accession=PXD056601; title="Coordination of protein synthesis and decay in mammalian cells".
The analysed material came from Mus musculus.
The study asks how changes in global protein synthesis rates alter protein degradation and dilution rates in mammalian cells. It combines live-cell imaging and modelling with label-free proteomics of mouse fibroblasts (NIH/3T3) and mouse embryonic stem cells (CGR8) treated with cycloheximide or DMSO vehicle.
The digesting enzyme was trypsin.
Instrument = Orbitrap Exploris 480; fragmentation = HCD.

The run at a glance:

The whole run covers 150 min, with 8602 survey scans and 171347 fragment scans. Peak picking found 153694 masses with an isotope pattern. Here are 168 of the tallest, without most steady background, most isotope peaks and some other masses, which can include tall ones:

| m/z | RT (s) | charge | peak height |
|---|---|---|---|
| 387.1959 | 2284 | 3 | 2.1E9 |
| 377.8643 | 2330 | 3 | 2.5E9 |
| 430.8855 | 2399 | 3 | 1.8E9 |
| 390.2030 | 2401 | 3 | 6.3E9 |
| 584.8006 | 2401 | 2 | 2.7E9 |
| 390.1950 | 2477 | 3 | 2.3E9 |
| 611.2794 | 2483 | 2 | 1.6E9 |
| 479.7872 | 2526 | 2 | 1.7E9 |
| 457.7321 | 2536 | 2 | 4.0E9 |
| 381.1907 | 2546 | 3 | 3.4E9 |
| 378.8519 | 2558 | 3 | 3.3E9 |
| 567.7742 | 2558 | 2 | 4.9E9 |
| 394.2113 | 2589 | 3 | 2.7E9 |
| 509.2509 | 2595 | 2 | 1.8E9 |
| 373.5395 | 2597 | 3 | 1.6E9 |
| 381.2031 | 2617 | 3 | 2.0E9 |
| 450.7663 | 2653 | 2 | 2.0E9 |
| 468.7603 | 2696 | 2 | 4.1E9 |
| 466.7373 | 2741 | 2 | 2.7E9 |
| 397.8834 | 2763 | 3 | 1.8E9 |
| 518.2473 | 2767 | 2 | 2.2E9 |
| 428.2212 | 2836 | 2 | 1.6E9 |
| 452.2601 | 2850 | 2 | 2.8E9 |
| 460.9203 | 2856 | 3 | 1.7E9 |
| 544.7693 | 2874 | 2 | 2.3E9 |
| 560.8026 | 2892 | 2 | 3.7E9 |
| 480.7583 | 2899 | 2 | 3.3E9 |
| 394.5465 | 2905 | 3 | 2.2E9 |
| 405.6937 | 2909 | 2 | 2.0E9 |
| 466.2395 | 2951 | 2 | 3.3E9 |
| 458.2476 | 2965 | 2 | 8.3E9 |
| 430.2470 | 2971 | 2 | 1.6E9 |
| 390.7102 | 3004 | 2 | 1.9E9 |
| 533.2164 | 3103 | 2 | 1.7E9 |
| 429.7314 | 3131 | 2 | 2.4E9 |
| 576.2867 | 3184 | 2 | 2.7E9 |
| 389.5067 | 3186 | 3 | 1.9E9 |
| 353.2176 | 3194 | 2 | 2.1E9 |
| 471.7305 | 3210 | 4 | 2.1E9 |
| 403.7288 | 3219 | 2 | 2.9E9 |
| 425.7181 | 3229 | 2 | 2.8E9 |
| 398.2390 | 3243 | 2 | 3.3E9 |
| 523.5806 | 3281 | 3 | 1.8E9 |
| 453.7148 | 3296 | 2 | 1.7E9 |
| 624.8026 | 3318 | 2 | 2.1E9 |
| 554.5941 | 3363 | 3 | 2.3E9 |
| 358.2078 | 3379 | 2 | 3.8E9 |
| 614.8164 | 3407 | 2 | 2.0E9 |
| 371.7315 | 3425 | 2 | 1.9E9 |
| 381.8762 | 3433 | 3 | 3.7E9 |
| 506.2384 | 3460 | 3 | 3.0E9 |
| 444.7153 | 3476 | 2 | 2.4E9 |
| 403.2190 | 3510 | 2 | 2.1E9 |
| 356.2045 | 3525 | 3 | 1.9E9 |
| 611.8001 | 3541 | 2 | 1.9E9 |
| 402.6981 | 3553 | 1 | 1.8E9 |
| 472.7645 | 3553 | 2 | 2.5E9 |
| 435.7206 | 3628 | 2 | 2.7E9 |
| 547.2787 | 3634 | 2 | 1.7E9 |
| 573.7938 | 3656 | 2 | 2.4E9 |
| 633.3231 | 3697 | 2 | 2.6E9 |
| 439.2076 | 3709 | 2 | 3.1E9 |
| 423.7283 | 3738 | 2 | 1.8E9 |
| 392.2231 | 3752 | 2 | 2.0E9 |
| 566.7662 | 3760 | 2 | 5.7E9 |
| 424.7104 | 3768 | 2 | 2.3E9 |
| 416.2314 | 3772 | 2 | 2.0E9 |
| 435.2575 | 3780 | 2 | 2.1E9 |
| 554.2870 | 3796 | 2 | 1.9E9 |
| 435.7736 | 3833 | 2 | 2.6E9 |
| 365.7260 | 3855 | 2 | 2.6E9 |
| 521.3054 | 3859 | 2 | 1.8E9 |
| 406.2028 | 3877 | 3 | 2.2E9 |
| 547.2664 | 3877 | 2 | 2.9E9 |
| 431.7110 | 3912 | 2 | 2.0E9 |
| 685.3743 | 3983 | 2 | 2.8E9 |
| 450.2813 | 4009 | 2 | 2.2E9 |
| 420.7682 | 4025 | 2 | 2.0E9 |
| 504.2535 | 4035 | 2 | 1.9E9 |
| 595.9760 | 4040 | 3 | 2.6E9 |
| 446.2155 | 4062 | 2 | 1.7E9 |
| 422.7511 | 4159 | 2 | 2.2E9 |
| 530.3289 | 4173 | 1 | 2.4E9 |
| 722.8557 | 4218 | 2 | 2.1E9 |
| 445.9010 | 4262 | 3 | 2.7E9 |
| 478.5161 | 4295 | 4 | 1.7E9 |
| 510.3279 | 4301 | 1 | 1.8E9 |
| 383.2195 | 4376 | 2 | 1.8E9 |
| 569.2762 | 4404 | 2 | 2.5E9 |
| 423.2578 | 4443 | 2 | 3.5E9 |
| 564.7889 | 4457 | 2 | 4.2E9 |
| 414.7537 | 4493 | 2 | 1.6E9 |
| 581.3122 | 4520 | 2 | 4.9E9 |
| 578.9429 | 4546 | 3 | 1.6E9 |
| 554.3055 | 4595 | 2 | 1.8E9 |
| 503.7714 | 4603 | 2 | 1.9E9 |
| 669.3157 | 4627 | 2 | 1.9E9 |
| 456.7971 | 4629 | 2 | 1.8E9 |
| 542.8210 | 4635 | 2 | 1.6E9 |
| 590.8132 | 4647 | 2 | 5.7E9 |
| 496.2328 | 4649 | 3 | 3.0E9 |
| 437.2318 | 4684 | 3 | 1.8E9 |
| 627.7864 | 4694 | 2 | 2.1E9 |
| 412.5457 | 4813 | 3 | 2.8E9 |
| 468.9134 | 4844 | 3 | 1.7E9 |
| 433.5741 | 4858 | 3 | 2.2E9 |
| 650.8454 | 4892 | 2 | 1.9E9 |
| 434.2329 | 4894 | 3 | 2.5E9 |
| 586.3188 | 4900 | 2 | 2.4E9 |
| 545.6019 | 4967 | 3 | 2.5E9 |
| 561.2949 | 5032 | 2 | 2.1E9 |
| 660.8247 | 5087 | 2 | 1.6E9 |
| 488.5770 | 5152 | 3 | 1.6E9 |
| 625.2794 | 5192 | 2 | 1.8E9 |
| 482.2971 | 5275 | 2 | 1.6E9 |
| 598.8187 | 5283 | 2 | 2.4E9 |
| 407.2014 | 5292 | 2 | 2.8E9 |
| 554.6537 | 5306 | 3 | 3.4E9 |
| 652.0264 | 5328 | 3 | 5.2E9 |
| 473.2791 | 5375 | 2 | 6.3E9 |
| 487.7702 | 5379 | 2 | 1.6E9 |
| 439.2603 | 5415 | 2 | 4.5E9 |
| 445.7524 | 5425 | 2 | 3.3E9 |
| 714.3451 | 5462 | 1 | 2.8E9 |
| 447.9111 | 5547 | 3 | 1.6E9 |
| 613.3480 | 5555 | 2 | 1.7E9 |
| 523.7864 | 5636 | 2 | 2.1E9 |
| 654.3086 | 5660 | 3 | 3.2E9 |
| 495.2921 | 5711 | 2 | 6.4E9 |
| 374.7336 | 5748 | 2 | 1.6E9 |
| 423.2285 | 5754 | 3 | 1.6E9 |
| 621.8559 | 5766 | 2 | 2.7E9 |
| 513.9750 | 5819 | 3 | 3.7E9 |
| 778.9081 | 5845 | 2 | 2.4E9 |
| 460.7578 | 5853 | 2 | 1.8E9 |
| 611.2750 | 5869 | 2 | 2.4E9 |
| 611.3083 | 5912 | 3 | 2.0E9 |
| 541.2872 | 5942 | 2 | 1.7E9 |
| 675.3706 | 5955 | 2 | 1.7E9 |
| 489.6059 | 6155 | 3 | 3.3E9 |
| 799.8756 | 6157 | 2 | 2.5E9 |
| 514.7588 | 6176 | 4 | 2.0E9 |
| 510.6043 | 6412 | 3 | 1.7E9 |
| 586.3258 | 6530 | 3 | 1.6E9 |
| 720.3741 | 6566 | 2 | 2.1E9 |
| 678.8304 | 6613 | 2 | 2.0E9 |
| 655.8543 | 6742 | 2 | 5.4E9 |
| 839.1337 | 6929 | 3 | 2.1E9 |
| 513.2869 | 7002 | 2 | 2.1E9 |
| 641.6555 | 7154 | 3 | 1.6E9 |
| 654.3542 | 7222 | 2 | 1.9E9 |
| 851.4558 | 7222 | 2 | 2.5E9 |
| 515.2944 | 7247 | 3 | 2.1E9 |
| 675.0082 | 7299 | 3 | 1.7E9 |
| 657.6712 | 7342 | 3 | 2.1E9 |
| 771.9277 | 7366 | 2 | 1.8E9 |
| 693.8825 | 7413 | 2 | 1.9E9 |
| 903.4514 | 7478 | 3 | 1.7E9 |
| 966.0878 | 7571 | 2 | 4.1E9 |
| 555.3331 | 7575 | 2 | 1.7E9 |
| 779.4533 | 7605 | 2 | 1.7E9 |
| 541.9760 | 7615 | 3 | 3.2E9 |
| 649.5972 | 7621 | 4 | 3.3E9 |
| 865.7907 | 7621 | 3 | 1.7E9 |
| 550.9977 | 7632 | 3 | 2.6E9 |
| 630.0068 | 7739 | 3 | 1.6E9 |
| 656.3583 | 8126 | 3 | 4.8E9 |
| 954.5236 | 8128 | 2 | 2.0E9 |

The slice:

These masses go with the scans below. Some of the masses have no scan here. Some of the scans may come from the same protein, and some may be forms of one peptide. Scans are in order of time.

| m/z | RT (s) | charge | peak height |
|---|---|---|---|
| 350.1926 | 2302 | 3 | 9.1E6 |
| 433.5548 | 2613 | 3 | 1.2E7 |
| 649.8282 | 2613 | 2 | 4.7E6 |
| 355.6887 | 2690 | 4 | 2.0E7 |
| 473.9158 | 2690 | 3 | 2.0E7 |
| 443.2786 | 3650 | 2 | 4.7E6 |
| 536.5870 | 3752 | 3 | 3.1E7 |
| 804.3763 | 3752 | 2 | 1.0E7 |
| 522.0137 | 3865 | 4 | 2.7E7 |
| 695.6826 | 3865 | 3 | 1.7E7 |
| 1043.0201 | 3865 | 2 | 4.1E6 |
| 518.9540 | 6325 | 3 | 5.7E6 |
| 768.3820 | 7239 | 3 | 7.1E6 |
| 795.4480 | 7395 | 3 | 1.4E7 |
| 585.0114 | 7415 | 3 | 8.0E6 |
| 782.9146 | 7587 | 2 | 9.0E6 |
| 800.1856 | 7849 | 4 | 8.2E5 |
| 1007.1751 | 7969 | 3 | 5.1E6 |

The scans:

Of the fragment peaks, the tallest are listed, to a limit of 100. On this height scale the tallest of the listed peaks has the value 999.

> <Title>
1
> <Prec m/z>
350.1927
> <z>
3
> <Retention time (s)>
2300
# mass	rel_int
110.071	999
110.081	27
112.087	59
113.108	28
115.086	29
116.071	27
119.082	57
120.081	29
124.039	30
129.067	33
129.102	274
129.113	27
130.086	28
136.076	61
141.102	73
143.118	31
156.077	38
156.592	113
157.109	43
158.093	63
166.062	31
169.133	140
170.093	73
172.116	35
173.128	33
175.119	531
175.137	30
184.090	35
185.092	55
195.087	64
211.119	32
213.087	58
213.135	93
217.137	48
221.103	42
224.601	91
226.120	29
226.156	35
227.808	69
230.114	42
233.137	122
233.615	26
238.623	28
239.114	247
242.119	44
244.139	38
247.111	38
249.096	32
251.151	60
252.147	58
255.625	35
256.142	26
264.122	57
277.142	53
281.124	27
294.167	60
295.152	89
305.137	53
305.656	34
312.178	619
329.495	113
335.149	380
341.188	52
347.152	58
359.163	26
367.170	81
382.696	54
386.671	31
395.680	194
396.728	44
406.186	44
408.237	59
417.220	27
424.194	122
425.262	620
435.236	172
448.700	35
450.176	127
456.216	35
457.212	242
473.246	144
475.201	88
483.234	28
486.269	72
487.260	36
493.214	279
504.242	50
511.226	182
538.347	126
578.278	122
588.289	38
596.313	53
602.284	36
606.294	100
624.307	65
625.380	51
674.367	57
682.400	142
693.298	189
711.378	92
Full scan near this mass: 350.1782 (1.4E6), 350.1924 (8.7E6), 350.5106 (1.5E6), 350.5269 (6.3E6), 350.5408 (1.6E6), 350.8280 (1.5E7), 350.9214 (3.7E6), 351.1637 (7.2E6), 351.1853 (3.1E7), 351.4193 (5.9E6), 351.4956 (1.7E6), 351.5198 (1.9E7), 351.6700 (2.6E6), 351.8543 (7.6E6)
ID: HTQGSLLHR
Confidence in the match: 99%
Explained peaks:
- 110.071: immonium H
- 112.087: immonium R-NH3
- 129.113: immonium R
- 156.592: y2++
- 157.109: y1-H2O+
- 158.093: y1-NH3+
- 175.119: y1+
- 184.090: b3++
- 211.119: a2+
- 213.135: y3++
- 221.103: b2-H2O+
- 230.114: internal TQ
- 239.114: b2+
- 247.111: b5-H2O++
- 251.151: internal LH
- 294.167: y2-H2O+
- 295.152: y2-NH3+
- 312.178: y2+
- 367.170: b3+
- 396.728: y7-H2O++
- 406.186: b4-H2O+
- 408.237: y3-NH3+
- 424.194: b4+
- 425.262: y3+
- 483.234: a5+
- 493.214: b5-H2O+
- 511.226: b5+
- 538.347: y4+
- 596.313: a6+
- 606.294: b6-H2O+
- 624.307: b6+
- 625.380: y5+
- 682.400: y6+

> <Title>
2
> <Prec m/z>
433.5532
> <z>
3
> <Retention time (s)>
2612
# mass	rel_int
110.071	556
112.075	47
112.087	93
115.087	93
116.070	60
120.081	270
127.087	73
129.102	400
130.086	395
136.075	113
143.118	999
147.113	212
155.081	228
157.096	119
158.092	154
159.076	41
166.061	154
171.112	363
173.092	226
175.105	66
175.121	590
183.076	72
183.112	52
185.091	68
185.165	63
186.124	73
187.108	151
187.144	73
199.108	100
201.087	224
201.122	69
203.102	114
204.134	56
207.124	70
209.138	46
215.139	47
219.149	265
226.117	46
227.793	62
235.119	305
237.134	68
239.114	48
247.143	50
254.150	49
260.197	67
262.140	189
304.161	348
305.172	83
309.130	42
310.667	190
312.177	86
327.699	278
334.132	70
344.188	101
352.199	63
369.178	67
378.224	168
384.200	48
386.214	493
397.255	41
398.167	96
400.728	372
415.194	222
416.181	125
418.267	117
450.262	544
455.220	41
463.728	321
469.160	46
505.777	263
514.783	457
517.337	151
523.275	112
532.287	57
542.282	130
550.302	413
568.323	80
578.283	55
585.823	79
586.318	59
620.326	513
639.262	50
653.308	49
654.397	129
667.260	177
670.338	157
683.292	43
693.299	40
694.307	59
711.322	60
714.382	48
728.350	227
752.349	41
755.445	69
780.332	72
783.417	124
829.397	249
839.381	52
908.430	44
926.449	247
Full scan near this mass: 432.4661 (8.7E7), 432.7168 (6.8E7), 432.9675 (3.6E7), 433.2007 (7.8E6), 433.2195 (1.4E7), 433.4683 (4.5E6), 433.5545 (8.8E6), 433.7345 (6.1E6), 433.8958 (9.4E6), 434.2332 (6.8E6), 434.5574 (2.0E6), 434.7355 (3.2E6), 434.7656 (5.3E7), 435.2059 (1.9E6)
ID: AVTTPTC[Carbamidomethyl]GNHIK
Confidence in the match: 99%
Explained peaks:
- 110.071: immonium H
- 129.102: y1-H2O+
- 130.086: y1-NH3+
- 143.118: a2+
- 147.113: y1+
- 171.112: b2+
- 254.150: b3-H2O+
- 260.197: y2+
- 309.130: internal GNH
- 397.255: y3+
- 455.220: y8-NH3++
- 463.728: y8++
- 469.160: internal C[Carbamidomethyl]GNH
- 568.323: y5+
- 667.260: internal PTC[Carbamidomethyl]GNH
- 711.322: y6-NH3+
- 728.350: y6+
- 829.397: y7+
- 926.449: y8+

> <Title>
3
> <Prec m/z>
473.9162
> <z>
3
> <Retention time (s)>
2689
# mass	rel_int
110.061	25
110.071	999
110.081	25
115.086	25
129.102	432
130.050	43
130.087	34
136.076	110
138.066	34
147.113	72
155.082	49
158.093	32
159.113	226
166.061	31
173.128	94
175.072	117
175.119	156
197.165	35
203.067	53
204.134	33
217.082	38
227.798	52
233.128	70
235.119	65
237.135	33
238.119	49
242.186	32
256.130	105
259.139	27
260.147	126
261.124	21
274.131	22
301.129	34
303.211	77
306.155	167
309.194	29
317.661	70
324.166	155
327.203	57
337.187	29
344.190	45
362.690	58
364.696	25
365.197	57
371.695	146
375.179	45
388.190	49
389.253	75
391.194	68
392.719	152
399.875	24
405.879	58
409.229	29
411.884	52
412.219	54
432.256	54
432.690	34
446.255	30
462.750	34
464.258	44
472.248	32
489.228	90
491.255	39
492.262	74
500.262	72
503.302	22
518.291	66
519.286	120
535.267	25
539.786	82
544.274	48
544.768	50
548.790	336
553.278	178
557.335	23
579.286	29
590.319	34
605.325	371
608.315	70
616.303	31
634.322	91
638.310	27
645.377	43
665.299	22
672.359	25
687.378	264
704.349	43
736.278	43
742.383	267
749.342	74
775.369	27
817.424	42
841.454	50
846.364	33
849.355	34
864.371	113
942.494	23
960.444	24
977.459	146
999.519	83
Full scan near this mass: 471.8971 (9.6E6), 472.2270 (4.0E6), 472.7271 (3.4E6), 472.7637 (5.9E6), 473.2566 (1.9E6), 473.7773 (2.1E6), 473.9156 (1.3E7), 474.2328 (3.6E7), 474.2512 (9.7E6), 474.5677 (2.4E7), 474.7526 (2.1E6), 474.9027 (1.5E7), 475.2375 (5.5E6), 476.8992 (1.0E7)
ID: SVHPGTVHSELTR
Confidence in the match: 99%
Explained peaks:
- 110.071: immonium H
- 155.082: internal PG
- 158.093: y1-NH3+
- 159.113: a2+
- 175.119: y1+
- 217.082: internal SE
- 235.119: internal HP
- 237.135: internal VH
- 238.119: internal PGT-H2O
- 256.130: internal PGT
- 259.139: y2-NH3+
- 306.155: b3-H2O+
- 324.166: b3+
- 362.690: y6-H2O++
- 371.695: y6++
- 389.253: y3+
- 411.884: y11+++
- 412.219: y7-H2O++
- 462.750: y8-H2O++
- 491.255: y9-H2O++
- 500.262: y9++
- 518.291: y4+
- 539.786: y10-H2O++
- 548.790: y10++
- 579.286: b6+
- 605.325: y5+
- 608.315: y11-H2O++
- 742.383: y6+
- 841.454: y7+
- 942.494: y8+
- 999.519: y9+

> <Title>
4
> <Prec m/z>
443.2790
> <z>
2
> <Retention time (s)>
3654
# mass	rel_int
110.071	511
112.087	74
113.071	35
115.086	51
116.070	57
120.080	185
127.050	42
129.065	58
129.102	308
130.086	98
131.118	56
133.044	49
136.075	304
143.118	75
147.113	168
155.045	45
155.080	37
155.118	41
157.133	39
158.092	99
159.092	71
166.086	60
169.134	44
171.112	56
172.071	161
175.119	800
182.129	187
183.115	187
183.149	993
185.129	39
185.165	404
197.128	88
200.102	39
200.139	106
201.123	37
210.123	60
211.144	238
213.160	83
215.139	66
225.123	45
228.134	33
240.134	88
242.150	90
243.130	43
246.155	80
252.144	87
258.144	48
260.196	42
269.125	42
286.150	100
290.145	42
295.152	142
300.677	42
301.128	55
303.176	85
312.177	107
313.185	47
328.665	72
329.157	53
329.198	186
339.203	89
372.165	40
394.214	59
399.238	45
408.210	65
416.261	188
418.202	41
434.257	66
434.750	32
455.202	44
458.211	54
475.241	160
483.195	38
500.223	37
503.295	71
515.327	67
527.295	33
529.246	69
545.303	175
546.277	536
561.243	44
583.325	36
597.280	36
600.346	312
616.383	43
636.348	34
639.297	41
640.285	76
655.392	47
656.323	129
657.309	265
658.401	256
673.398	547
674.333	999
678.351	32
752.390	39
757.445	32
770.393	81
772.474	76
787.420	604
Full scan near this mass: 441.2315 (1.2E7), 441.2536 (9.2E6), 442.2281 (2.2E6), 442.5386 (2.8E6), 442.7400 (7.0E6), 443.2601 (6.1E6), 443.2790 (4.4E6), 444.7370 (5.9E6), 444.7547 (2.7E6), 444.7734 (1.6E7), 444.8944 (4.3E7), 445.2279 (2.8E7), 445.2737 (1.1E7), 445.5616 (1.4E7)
ID: LVGTVIQR
Confidence in the match: 99%
Explained peaks:
- 112.087: immonium R-NH3
- 158.092: y1-NH3+
- 175.119: y1+
- 185.165: a2+
- 213.160: b2+
- 286.150: y2-NH3+
- 303.176: y2+
- 399.238: y3-NH3+
- 416.261: y3+
- 515.327: y4+
- 616.383: y5+
- 655.392: y6-H2O+
- 673.398: y6+
- 772.474: y7+

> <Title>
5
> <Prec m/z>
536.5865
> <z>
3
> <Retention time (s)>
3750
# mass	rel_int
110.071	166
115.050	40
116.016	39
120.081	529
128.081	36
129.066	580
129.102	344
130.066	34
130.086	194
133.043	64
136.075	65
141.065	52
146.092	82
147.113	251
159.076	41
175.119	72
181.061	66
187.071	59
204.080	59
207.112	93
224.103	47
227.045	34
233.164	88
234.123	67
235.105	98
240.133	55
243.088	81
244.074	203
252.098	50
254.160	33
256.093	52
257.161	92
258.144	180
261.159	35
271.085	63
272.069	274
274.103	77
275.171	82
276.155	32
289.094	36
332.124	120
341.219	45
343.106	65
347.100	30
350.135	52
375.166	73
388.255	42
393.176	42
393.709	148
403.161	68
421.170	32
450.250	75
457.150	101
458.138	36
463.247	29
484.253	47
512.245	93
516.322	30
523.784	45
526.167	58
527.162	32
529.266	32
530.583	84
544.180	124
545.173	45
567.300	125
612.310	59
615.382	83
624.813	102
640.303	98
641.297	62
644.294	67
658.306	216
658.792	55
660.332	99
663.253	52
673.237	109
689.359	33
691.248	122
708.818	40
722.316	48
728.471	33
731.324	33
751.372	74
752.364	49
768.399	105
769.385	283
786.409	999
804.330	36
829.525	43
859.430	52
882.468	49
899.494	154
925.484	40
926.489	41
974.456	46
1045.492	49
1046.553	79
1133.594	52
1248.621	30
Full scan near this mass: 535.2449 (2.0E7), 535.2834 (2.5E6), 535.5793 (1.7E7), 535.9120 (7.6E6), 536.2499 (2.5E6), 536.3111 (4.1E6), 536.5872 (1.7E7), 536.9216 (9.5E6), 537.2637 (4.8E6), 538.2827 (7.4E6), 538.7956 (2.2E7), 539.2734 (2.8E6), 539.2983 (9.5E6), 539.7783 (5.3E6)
ID: QC[Carbamidomethyl]ADSFIPREEQK
Confidence in the match: 99%
Explained peaks:
- 120.081: immonium F
- 129.102: y1-H2O+
- 130.086: y1-NH3+
- 133.043: immonium C(cam)
- 147.113: y1+
- 159.076: internal AD-CO
- 187.071: internal AD
- 233.164: internal FI-CO
- 254.160: internal PR
- 256.093: internal ADS-H2O
- 257.161: y2-H2O+
- 258.144: y2-NH3+
- 261.159: internal FI
- 271.085: b2-H2O+
- 272.069: b2-NH3+
- 274.103: internal ADS
- 275.171: y2+
- 289.094: b2+
- 332.124: internal DSF-H2O
- 343.106: b3-NH3+
- 347.100: internal C[Carbamidomethyl]AD
- 350.135: internal DSF
- 393.709: y6++
- 421.170: internal ADSF
- 450.250: y7++
- 457.150: b4-H2O+
- 512.245: internal PREE
- 523.784: y8++
- 530.583: precursor-H2O+++
- 544.180: b5-H2O+
- 567.300: y9++
- 624.813: y10++
- 640.303: internal PREEQ
- 660.332: y11++
- 689.359: y5+
- 691.248: b6-H2O+
- 722.316: b12-H2O++
- 731.324: b12++
- 768.399: y6-H2O+
- 769.385: y6-NH3+
- 786.409: y6+
- 804.330: b7-H2O+
- 882.468: y7-NH3+
- 899.494: y7+
- 1046.553: y8+
- 1133.594: y9+
- 1248.621: y10+

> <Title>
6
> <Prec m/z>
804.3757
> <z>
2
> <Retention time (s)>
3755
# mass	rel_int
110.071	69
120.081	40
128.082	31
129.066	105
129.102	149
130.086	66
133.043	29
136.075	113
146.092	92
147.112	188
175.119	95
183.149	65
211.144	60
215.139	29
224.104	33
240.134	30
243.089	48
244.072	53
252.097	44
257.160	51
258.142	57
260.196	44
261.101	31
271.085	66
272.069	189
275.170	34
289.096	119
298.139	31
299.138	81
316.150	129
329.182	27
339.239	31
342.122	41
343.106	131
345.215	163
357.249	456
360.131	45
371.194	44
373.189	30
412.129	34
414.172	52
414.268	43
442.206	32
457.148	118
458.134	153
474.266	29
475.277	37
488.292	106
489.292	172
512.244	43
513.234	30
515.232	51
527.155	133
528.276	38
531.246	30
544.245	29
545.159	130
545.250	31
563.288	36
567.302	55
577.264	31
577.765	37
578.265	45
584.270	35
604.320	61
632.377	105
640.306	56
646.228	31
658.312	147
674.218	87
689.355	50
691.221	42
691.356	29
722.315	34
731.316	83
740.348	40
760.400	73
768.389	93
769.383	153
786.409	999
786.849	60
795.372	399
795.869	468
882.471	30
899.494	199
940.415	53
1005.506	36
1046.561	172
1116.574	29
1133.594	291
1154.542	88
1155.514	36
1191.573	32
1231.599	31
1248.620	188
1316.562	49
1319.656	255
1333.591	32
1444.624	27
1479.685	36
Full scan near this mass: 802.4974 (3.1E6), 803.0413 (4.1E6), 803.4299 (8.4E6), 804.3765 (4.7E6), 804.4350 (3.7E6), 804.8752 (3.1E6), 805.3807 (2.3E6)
Same neutral mass as scan 5, at another charge and at about the same time. Shared peaks include scan 5's y2+, y5+, y6+, y7+, y8+, y9+, y9++ and y10+.
ID: QC[Carbamidomethyl]ADSFIPREEQK
Confidence in the match: 99%
Explained peaks:
- 120.081: immonium F
- 129.102: y1-H2O+
- 130.086: y1-NH3+
- 133.043: immonium C(cam)
- 147.112: y1+
- 183.149: internal IP-CO
- 211.144: internal IP
- 257.160: y2-H2O+
- 258.142: y2-NH3+
- 261.101: a2+
- 271.085: b2-H2O+
- 272.069: b2-NH3+
- 275.170: y2+
- 289.096: b2+
- 342.122: b3-H2O+
- 343.106: b3-NH3+
- 360.131: b3+
- 457.148: b4-H2O+
- 458.134: b4-NH3+
- 512.244: internal PREE
- 567.302: y9++
- 640.306: internal PREEQ
- 689.355: y5+
- 722.315: b12-H2O++
- 740.348: y12++
- 769.383: y6-NH3+
- 786.409: y6+
- 795.372: precursor-H2O++
- 795.869: precursor-NH3++
- 882.471: y7-NH3+
- 899.494: y7+
- 1046.561: y8+
- 1116.574: y9-NH3+
- 1133.594: y9+
- 1231.599: y10-NH3+
- 1248.620: y10+
- 1316.562: b11-NH3+
- 1319.656: y11+
- 1333.591: b11+
- 1444.624: b12-NH3+
- 1479.685: y12+

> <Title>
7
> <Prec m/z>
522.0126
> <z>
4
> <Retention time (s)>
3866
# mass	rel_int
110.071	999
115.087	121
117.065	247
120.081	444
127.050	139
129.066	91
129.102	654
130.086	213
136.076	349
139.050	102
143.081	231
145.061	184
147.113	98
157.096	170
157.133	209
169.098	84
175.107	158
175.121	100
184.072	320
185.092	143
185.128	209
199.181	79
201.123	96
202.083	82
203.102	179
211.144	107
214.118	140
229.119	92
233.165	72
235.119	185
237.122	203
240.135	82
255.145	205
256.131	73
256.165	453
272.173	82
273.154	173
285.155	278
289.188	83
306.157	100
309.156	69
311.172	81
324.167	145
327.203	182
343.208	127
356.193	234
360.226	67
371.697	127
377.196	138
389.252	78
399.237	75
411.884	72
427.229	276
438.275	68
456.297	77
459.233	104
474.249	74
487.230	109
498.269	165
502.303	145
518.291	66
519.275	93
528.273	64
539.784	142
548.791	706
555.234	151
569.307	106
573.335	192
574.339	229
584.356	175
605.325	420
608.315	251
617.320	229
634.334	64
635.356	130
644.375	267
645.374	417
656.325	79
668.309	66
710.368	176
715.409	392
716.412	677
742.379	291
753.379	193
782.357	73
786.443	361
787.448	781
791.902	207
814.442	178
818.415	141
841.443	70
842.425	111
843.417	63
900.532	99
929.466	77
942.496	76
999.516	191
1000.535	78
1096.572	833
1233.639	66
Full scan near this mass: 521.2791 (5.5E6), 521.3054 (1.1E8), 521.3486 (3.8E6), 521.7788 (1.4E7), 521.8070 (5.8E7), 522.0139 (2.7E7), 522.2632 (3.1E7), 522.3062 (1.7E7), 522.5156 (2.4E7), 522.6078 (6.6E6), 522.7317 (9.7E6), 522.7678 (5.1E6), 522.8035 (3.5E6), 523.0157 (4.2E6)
Relative to scan 3, this peptide measures about 665.29 Da heavier. Shared peaks include that scan's y5+, y6+, y6++, y7+, y8+, y9+, y10++ and y11+++.
ID: GSGVTTYSVHPGTVHSELTR
Confidence in the match: 99%
Explained peaks:
- 110.071: immonium H
- 117.065: a2+
- 127.050: b2-H2O+
- 136.076: immonium Y
- 145.061: b2+
- 175.121: y1+
- 184.072: b3-H2O+
- 202.083: b3+
- 256.131: internal PGT
- 306.157: internal SVH-H2O
- 324.167: internal SVH
- 371.697: y6++
- 389.252: y3+
- 411.884: y11+++
- 487.230: internal YSVH
- 518.291: y4+
- 528.273: y14+++
- 539.784: y10-H2O++
- 548.791: y10++
- 605.325: y5+
- 608.315: y11-H2O++
- 617.320: y11++
- 710.368: y13++
- 742.379: y6+
- 791.902: y14++
- 841.443: y7+
- 842.425: y15++
- 942.496: y8+
- 999.516: y9+
- 1096.572: y10+
- 1233.639: y11+
Likely interfering peptide: AAIAAAAAAAAAK [z=2] - b2+ 143.081, y1+ 147.113, b3+ 256.165, y3+ 289.188, b4+ 327.203, y4+ 360.226, y7+ 573.335, y8+ 644.375, y9+ 715.409, y10+ 786.443

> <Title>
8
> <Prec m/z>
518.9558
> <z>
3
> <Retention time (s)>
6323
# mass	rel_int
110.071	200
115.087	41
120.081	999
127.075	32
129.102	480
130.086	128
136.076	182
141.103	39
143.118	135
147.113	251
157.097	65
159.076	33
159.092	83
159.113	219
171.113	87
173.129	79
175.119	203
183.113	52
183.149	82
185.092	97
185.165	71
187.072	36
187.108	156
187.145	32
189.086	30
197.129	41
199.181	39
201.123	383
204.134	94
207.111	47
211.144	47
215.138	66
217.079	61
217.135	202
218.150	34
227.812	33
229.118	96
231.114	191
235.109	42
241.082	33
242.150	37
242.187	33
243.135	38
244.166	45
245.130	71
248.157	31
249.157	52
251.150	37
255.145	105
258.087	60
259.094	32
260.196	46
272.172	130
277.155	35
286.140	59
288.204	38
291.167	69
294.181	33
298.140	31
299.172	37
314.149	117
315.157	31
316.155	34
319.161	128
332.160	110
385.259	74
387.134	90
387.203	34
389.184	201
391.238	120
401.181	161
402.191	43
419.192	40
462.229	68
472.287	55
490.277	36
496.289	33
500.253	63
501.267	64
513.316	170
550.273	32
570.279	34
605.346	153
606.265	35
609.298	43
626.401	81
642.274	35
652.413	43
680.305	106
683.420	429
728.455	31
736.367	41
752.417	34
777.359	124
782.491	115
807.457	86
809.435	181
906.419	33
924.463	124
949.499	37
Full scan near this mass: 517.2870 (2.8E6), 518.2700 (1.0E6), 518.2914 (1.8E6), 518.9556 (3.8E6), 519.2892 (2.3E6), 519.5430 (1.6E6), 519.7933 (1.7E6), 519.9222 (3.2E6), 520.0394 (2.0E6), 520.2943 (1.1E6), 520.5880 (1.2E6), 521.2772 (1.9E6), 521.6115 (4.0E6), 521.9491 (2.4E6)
ID: SVEESAGLVGLQLPR
Confidence in the match: 99%
Explained peaks:
- 159.113: a2+
- 175.119: y1+
- 187.108: b2+
- 255.145: y2-NH3+
- 272.172: y2+
- 298.140: b3-H2O+
- 316.155: b3+
- 385.259: y3+
- 496.289: y4-NH3+
- 513.316: y4+
- 626.401: y5+
- 642.274: b7-H2O+
- 683.420: y6+
- 782.491: y7+
Likely interfering peptide: LDGFSVLMR [z=2] - b2+ 229.118, b3+ 286.140, y5+ 605.346, y6+ 752.417, y7+ 809.435, y8+ 924.463

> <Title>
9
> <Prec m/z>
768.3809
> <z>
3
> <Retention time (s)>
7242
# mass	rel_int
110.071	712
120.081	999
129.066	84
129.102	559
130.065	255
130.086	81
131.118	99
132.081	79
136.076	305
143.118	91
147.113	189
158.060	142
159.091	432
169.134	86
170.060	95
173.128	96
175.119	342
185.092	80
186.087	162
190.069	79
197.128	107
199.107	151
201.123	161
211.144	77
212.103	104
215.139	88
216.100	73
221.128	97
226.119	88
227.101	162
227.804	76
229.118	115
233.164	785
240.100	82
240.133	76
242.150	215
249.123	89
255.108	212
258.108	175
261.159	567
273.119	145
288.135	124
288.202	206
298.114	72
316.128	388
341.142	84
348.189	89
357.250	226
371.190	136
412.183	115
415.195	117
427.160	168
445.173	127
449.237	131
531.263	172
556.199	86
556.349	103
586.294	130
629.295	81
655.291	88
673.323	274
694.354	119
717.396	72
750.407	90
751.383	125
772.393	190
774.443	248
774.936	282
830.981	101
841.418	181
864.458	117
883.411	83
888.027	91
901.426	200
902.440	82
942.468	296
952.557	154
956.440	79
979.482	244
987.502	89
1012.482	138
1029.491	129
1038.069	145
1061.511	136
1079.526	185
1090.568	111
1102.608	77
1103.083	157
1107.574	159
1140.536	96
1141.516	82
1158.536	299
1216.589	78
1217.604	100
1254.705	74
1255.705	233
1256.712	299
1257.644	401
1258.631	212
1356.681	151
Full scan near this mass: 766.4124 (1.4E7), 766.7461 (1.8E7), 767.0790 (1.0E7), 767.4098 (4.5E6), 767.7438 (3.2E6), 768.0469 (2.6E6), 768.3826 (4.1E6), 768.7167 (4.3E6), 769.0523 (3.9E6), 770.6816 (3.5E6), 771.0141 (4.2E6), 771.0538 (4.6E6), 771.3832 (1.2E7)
ID: IFLQEWEVVEQEVSHTSNK as its M+1 isotope
Confidence in the match: 95%
Explained peaks:
- 110.071: immonium H
- 120.081: immonium F
- 129.102: y1-H2O+
- 130.086: y1-NH3+
- 147.113: y1+
- 159.091: immonium W
- 233.164: a2+
- 261.159: b2+
- 348.189: y3+
- 371.190: internal LQE
- 415.195: internal WEV
- 427.160: internal EWE-H2O
- 445.173: internal EWE
- 449.237: y4+
- 586.294: y5+
- 629.295: y11++
- 673.323: y6+
- 772.393: y7+
- 883.411: y8-H2O+
- 901.426: y8+
- 956.440: y16-NH3++
- 1012.482: y9-NH3+
- 1029.491: y9+
- 1140.536: y10-H2O+
- 1141.516: y10-NH3+
- 1158.536: y10+
- 1356.681: y12+

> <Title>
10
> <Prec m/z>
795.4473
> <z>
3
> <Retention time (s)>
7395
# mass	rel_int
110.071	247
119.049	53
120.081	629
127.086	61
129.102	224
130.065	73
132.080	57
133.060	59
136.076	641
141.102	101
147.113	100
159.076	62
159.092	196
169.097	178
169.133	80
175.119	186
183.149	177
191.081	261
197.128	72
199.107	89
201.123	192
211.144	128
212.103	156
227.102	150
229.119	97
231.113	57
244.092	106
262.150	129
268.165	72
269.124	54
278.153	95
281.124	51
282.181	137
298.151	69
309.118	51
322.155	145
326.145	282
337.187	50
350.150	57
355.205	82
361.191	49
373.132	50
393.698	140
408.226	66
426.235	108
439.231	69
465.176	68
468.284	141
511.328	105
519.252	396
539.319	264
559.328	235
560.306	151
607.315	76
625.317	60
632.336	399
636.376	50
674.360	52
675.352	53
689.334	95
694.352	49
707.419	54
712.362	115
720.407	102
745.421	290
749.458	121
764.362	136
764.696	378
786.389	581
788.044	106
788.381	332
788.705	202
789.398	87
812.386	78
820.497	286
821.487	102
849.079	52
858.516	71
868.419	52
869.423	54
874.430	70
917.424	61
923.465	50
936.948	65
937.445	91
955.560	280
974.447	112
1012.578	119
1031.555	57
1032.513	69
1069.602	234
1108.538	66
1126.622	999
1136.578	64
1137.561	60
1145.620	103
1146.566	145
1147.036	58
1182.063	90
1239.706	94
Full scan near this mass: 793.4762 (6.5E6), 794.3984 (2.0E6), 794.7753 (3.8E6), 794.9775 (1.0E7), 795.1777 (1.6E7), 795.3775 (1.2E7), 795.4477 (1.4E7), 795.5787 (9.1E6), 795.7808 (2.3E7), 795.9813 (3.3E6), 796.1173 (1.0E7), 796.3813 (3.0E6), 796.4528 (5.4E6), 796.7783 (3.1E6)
ID: APVSALPLAPNNLGGGPIILGAESR
Confidence in the match: 99%
Explained peaks:
- 141.102: a2+
- 169.097: b2+
- 175.119: y1+
- 212.103: internal GGP
- 262.150: y2+
- 268.165: b3+
- 269.124: internal GGGP
- 282.181: internal ALP
- 326.145: internal PNN
- 337.187: b4-H2O+
- 408.226: b5-H2O+
- 426.235: b5+
- 439.231: internal PNNL
- 468.284: internal PVSAL
- 511.328: a6+
- 519.252: y5+
- 539.319: b6+
- 632.336: y6+
- 636.376: b7+
- 745.421: y7+
- 749.458: b8+
- 820.497: b9+
- 955.560: y9+
- 1012.578: y10+
- 1069.602: y11+
- 1126.622: y12+
- 1239.706: y13+
Likely interfering peptide: ERPEISPPSDFEHTIHVGFDAVTGEFTGMPEQWAR [z=5] - y5+ 689.334, b6+ 712.362, y6+ 786.389, y8+ 974.447

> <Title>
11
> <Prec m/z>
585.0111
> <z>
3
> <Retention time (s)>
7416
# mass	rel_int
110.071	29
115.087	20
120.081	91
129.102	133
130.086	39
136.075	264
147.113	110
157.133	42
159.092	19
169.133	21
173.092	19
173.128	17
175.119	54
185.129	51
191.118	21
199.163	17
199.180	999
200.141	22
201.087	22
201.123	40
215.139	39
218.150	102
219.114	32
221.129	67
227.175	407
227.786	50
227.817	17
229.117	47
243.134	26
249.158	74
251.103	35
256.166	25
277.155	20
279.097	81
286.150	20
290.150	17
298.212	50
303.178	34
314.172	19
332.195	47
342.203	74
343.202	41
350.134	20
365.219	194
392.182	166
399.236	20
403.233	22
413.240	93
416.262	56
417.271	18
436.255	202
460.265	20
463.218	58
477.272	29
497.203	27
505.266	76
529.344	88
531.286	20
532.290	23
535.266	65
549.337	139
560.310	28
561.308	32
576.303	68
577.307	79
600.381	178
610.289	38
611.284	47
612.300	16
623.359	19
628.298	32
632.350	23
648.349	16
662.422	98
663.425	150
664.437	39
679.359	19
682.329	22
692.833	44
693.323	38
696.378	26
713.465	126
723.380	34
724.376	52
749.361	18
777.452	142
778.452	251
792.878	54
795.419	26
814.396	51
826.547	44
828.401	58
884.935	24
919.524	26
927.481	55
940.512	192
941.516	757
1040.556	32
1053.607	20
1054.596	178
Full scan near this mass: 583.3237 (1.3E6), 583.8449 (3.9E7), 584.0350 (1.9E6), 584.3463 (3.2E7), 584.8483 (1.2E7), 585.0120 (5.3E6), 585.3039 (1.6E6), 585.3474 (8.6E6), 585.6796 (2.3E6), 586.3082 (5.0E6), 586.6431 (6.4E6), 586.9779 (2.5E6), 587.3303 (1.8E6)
ID: LKDPSGSELLLAILQR
Confidence in the match: 90%
Explained peaks:
- 175.119: y1+
- 286.150: y2-NH3+
- 303.178: y2+
- 399.236: y3-NH3+
- 416.262: y3+
- 436.255: b4-H2O+
- 529.344: y4+
- 600.381: y5+
- 713.465: y6+
- 814.396: b8+
- 826.547: y7+
- 927.481: b9+
- 1040.556: b10+
Likely interfering peptide: ILYDILAFAK [z=2] - y1+ 147.113, y2+ 218.150, b2+ 227.175, y3+ 365.219, b4+ 505.266, y5+ 549.337, y6+ 662.422, y7+ 777.452, y8+ 940.512

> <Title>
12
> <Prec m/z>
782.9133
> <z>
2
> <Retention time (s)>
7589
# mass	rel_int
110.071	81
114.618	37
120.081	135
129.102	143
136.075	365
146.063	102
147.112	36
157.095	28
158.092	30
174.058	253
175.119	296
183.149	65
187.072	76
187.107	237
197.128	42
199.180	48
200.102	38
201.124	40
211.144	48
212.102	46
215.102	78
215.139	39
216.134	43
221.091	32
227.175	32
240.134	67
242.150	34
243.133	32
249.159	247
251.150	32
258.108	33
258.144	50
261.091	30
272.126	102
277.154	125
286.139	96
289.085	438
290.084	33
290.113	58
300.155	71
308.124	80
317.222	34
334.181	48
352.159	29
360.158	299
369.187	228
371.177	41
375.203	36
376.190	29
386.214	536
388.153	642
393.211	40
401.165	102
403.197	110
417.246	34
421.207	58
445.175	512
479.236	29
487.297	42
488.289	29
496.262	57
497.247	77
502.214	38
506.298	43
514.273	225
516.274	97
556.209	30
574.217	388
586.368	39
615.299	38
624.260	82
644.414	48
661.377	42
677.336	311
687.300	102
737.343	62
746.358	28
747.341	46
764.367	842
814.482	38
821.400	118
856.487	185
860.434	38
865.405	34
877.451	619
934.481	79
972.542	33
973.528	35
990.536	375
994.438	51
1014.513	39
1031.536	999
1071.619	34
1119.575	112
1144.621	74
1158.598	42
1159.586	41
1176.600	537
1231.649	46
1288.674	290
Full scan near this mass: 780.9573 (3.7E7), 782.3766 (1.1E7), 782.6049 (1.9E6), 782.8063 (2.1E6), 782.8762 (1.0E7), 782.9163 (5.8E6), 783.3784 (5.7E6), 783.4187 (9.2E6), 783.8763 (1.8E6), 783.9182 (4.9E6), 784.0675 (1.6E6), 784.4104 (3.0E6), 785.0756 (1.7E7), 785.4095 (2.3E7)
ID: LYGSLPLC[Carbamidomethyl]MLLER
Confidence in the match: 99%
Explained peaks:
- 136.075: immonium Y
- 158.092: y1-NH3+
- 175.119: y1+
- 240.134: internal GSL-H2O
- 249.159: a2+
- 258.144: internal GSL
- 277.154: b2+
- 290.113: internal YGS-H2O
- 308.124: internal YGS
- 371.177: internal PLC[Carbamidomethyl]
- 393.211: a4+
- 403.197: b4-H2O+
- 417.246: y3+
- 421.207: b4+
- 502.214: internal PLC[Carbamidomethyl]M
- 516.274: y8++
- 615.299: internal PLC[Carbamidomethyl]ML
- 821.400: y6+
- 934.481: y7+
- 1014.513: y8-NH3+
- 1031.536: y8+
- 1144.621: y9+
- 1231.649: y10+
- 1288.674: y11+
Likely interfering peptide: LHDEEIQELQAQIQEQHVQIDVDVSKPDLTAALR [z=5] - b2+ 251.150, b5+ 624.260, b6+ 737.343, y8+ 856.487, b7+ 865.405, y10+ 1071.619

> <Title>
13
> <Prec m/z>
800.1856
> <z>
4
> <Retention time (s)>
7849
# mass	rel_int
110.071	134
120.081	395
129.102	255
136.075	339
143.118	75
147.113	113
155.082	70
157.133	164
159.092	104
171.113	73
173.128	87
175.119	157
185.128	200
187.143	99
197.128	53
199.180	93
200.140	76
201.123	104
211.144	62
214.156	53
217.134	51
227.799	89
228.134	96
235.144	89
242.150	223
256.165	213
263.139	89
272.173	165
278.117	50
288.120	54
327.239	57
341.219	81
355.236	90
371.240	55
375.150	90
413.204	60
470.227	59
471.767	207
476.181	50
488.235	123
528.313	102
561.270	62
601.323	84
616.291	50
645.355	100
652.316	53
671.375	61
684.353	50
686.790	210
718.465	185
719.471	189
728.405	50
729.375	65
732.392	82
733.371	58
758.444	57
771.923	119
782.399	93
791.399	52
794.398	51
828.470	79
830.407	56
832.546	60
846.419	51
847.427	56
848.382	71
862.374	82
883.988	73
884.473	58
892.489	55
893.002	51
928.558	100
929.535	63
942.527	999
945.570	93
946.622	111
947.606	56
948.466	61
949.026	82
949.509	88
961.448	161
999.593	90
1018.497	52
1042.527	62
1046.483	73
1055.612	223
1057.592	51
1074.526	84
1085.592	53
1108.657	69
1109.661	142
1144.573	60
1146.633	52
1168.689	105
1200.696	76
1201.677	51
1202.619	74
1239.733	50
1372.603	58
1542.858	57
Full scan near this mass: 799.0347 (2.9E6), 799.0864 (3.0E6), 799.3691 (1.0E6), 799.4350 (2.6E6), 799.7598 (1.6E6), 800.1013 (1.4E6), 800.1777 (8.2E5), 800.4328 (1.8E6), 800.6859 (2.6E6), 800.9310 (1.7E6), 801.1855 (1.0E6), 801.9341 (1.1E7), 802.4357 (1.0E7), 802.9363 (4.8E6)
ID: ALAVMSC[Carbamidomethyl]EVLQVLQLSDTAIIPISHHVPR
Confidence in the match: 99%
Explained peaks:
- 110.071: immonium H
- 157.133: a2+
- 175.119: y1+
- 185.128: b2+
- 256.165: b3+
- 272.173: y2+
- 288.120: internal DTA
- 327.239: a4+
- 341.219: internal VLQ
- 355.236: b4+
- 371.240: y3+
- 375.150: internal SDTA
- 471.767: y8++
- 476.181: internal SC[Carbamidomethyl]EV
- 528.313: y9++
- 645.355: y5+
- 728.405: y13++
- 732.392: y6+
- 771.923: y14++
- 828.470: y15++
- 862.374: b8+
- 883.988: y16-NH3++
- 892.489: y16++
- 942.527: y8+
- 949.026: y17++
- 961.448: b9+
- 1055.612: y9+
- 1074.526: b10+
- 1168.689: y10+
- 1239.733: y11+
- 1542.858: y14+

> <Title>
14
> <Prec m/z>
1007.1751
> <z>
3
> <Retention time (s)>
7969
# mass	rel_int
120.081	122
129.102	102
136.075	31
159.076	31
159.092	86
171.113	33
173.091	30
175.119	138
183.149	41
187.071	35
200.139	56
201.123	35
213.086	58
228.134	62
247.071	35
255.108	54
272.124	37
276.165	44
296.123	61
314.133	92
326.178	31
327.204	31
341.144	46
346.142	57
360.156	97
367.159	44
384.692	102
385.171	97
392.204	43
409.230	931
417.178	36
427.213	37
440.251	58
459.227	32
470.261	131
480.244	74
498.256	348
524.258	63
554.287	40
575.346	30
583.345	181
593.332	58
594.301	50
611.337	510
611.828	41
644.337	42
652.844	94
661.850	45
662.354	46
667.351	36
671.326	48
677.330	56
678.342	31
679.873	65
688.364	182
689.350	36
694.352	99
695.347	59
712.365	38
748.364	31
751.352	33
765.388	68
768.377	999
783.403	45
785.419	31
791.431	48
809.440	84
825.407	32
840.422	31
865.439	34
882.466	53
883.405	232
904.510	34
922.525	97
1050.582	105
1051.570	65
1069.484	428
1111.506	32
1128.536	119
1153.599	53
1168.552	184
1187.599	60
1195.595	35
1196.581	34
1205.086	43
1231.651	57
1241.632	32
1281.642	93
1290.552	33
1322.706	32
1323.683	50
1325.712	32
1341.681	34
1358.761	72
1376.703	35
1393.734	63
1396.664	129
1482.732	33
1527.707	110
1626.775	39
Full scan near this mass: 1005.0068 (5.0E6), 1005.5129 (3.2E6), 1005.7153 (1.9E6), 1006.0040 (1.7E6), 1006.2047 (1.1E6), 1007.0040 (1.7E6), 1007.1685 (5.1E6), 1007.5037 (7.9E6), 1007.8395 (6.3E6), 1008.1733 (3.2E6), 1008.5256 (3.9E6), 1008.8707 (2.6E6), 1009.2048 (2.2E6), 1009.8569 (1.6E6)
ID: LPDTALPTLQNGTAVMDLVWDPFDPHR
Confidence in the match: 95%
Explained peaks:
- 120.081: immonium F
- 159.076: internal GT
- 159.092: immonium W
- 171.113: internal AV
- 173.091: internal TA
- 175.119: y1+
- 183.149: a2+
- 213.086: internal PD
- 296.123: internal PDT-H2O
- 314.133: internal PDT
- 346.142: internal VMD
- 360.156: internal MDL
- 384.692: y6++
- 385.171: internal PDTA
- 392.204: y3-NH3+
- 409.230: y3+
- 417.178: internal AVMD
- 440.251: internal PTLQ
- 459.227: internal VMDL
- 470.261: a5+
- 480.244: b5-H2O+
- 498.256: b5+
- 524.258: y4+
- 583.345: a6+
- 593.332: b6-H2O+
- 611.337: b6+
- 671.326: y5+
- 751.352: y6-NH3+
- 768.377: y6+
- 791.431: b8-H2O+
- 809.440: b8+
- 883.405: y7+
- 904.510: b9-H2O+
- 922.525: b9+
- 1050.582: b10+
- 1069.484: y8+
- 1168.552: y9+
- 1196.581: y21-NH3++
- 1205.086: y21++
- 1281.642: y10+
- 1322.706: b13+
- 1376.703: b14-NH3+
- 1393.734: b14+
- 1396.664: y11+
- 1527.707: y12+
- 1626.775: y13+

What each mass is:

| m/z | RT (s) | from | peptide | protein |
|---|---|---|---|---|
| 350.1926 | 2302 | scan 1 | HTQGSLLHR | Coro7 |
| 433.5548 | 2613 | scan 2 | AVTTPTC[Carbamidomethyl]GNHIK | Coro7 |
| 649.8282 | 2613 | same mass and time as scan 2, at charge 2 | AVTTPTC[Carbamidomethyl]GNHIK | Coro7 |
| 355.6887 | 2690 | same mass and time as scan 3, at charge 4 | SVHPGTVHSELTR | Rdh11 |
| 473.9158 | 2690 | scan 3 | SVHPGTVHSELTR | Rdh11 |
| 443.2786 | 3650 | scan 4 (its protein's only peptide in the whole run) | LVGTVIQR | Nme4 (rests on one peptide) |
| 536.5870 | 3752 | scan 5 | QC[Carbamidomethyl]ADSFIPREEQK | gag |
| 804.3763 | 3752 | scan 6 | QC[Carbamidomethyl]ADSFIPREEQK | gag |
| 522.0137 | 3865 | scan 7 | GSGVTTYSVHPGTVHSELTR | Rdh11 |
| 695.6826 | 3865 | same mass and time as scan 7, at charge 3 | GSGVTTYSVHPGTVHSELTR | Rdh11 |
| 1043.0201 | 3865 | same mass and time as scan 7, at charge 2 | GSGVTTYSVHPGTVHSELTR | Rdh11 |
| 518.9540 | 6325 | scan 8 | SVEESAGLVGLQLPR | Fmc1 |
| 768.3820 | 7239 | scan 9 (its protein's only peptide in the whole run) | IFLQEWEVVEQEVSHTSNK as its M+1 isotope | Msantd5 (rests on one peptide) |
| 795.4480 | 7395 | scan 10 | APVSALPLAPNNLGGGPIILGAESR | Stx5 |
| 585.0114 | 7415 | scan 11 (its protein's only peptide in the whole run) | LKDPSGSELLLAILQR | Eef2kmt (rests on one peptide) |
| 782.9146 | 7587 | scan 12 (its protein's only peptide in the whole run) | LYGSLPLC[Carbamidomethyl]MLLER | Rce1 (rests on one peptide) |
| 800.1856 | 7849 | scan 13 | ALAVMSC[Carbamidomethyl]EVLQVLQLSDTAIIPISHHVPR | Coro7 |
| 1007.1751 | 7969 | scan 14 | LPDTALPTLQNGTAVMDLVWDPFDPHR | Coro7 |

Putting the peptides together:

- Scans 1, 2, 13 and 14: 4 peptides of Coronin-7 (Coro7, Q9D2V7). These scans cover residues 28-39, 319-347, 472-480 and 530-556 of its 922 residues.
- Scans 3 and 7: 2 peptides of Retinol dehydrogenase 11 (Rdh11, Q9QYF1). These scans cover residues 219-238 of its 316 residues.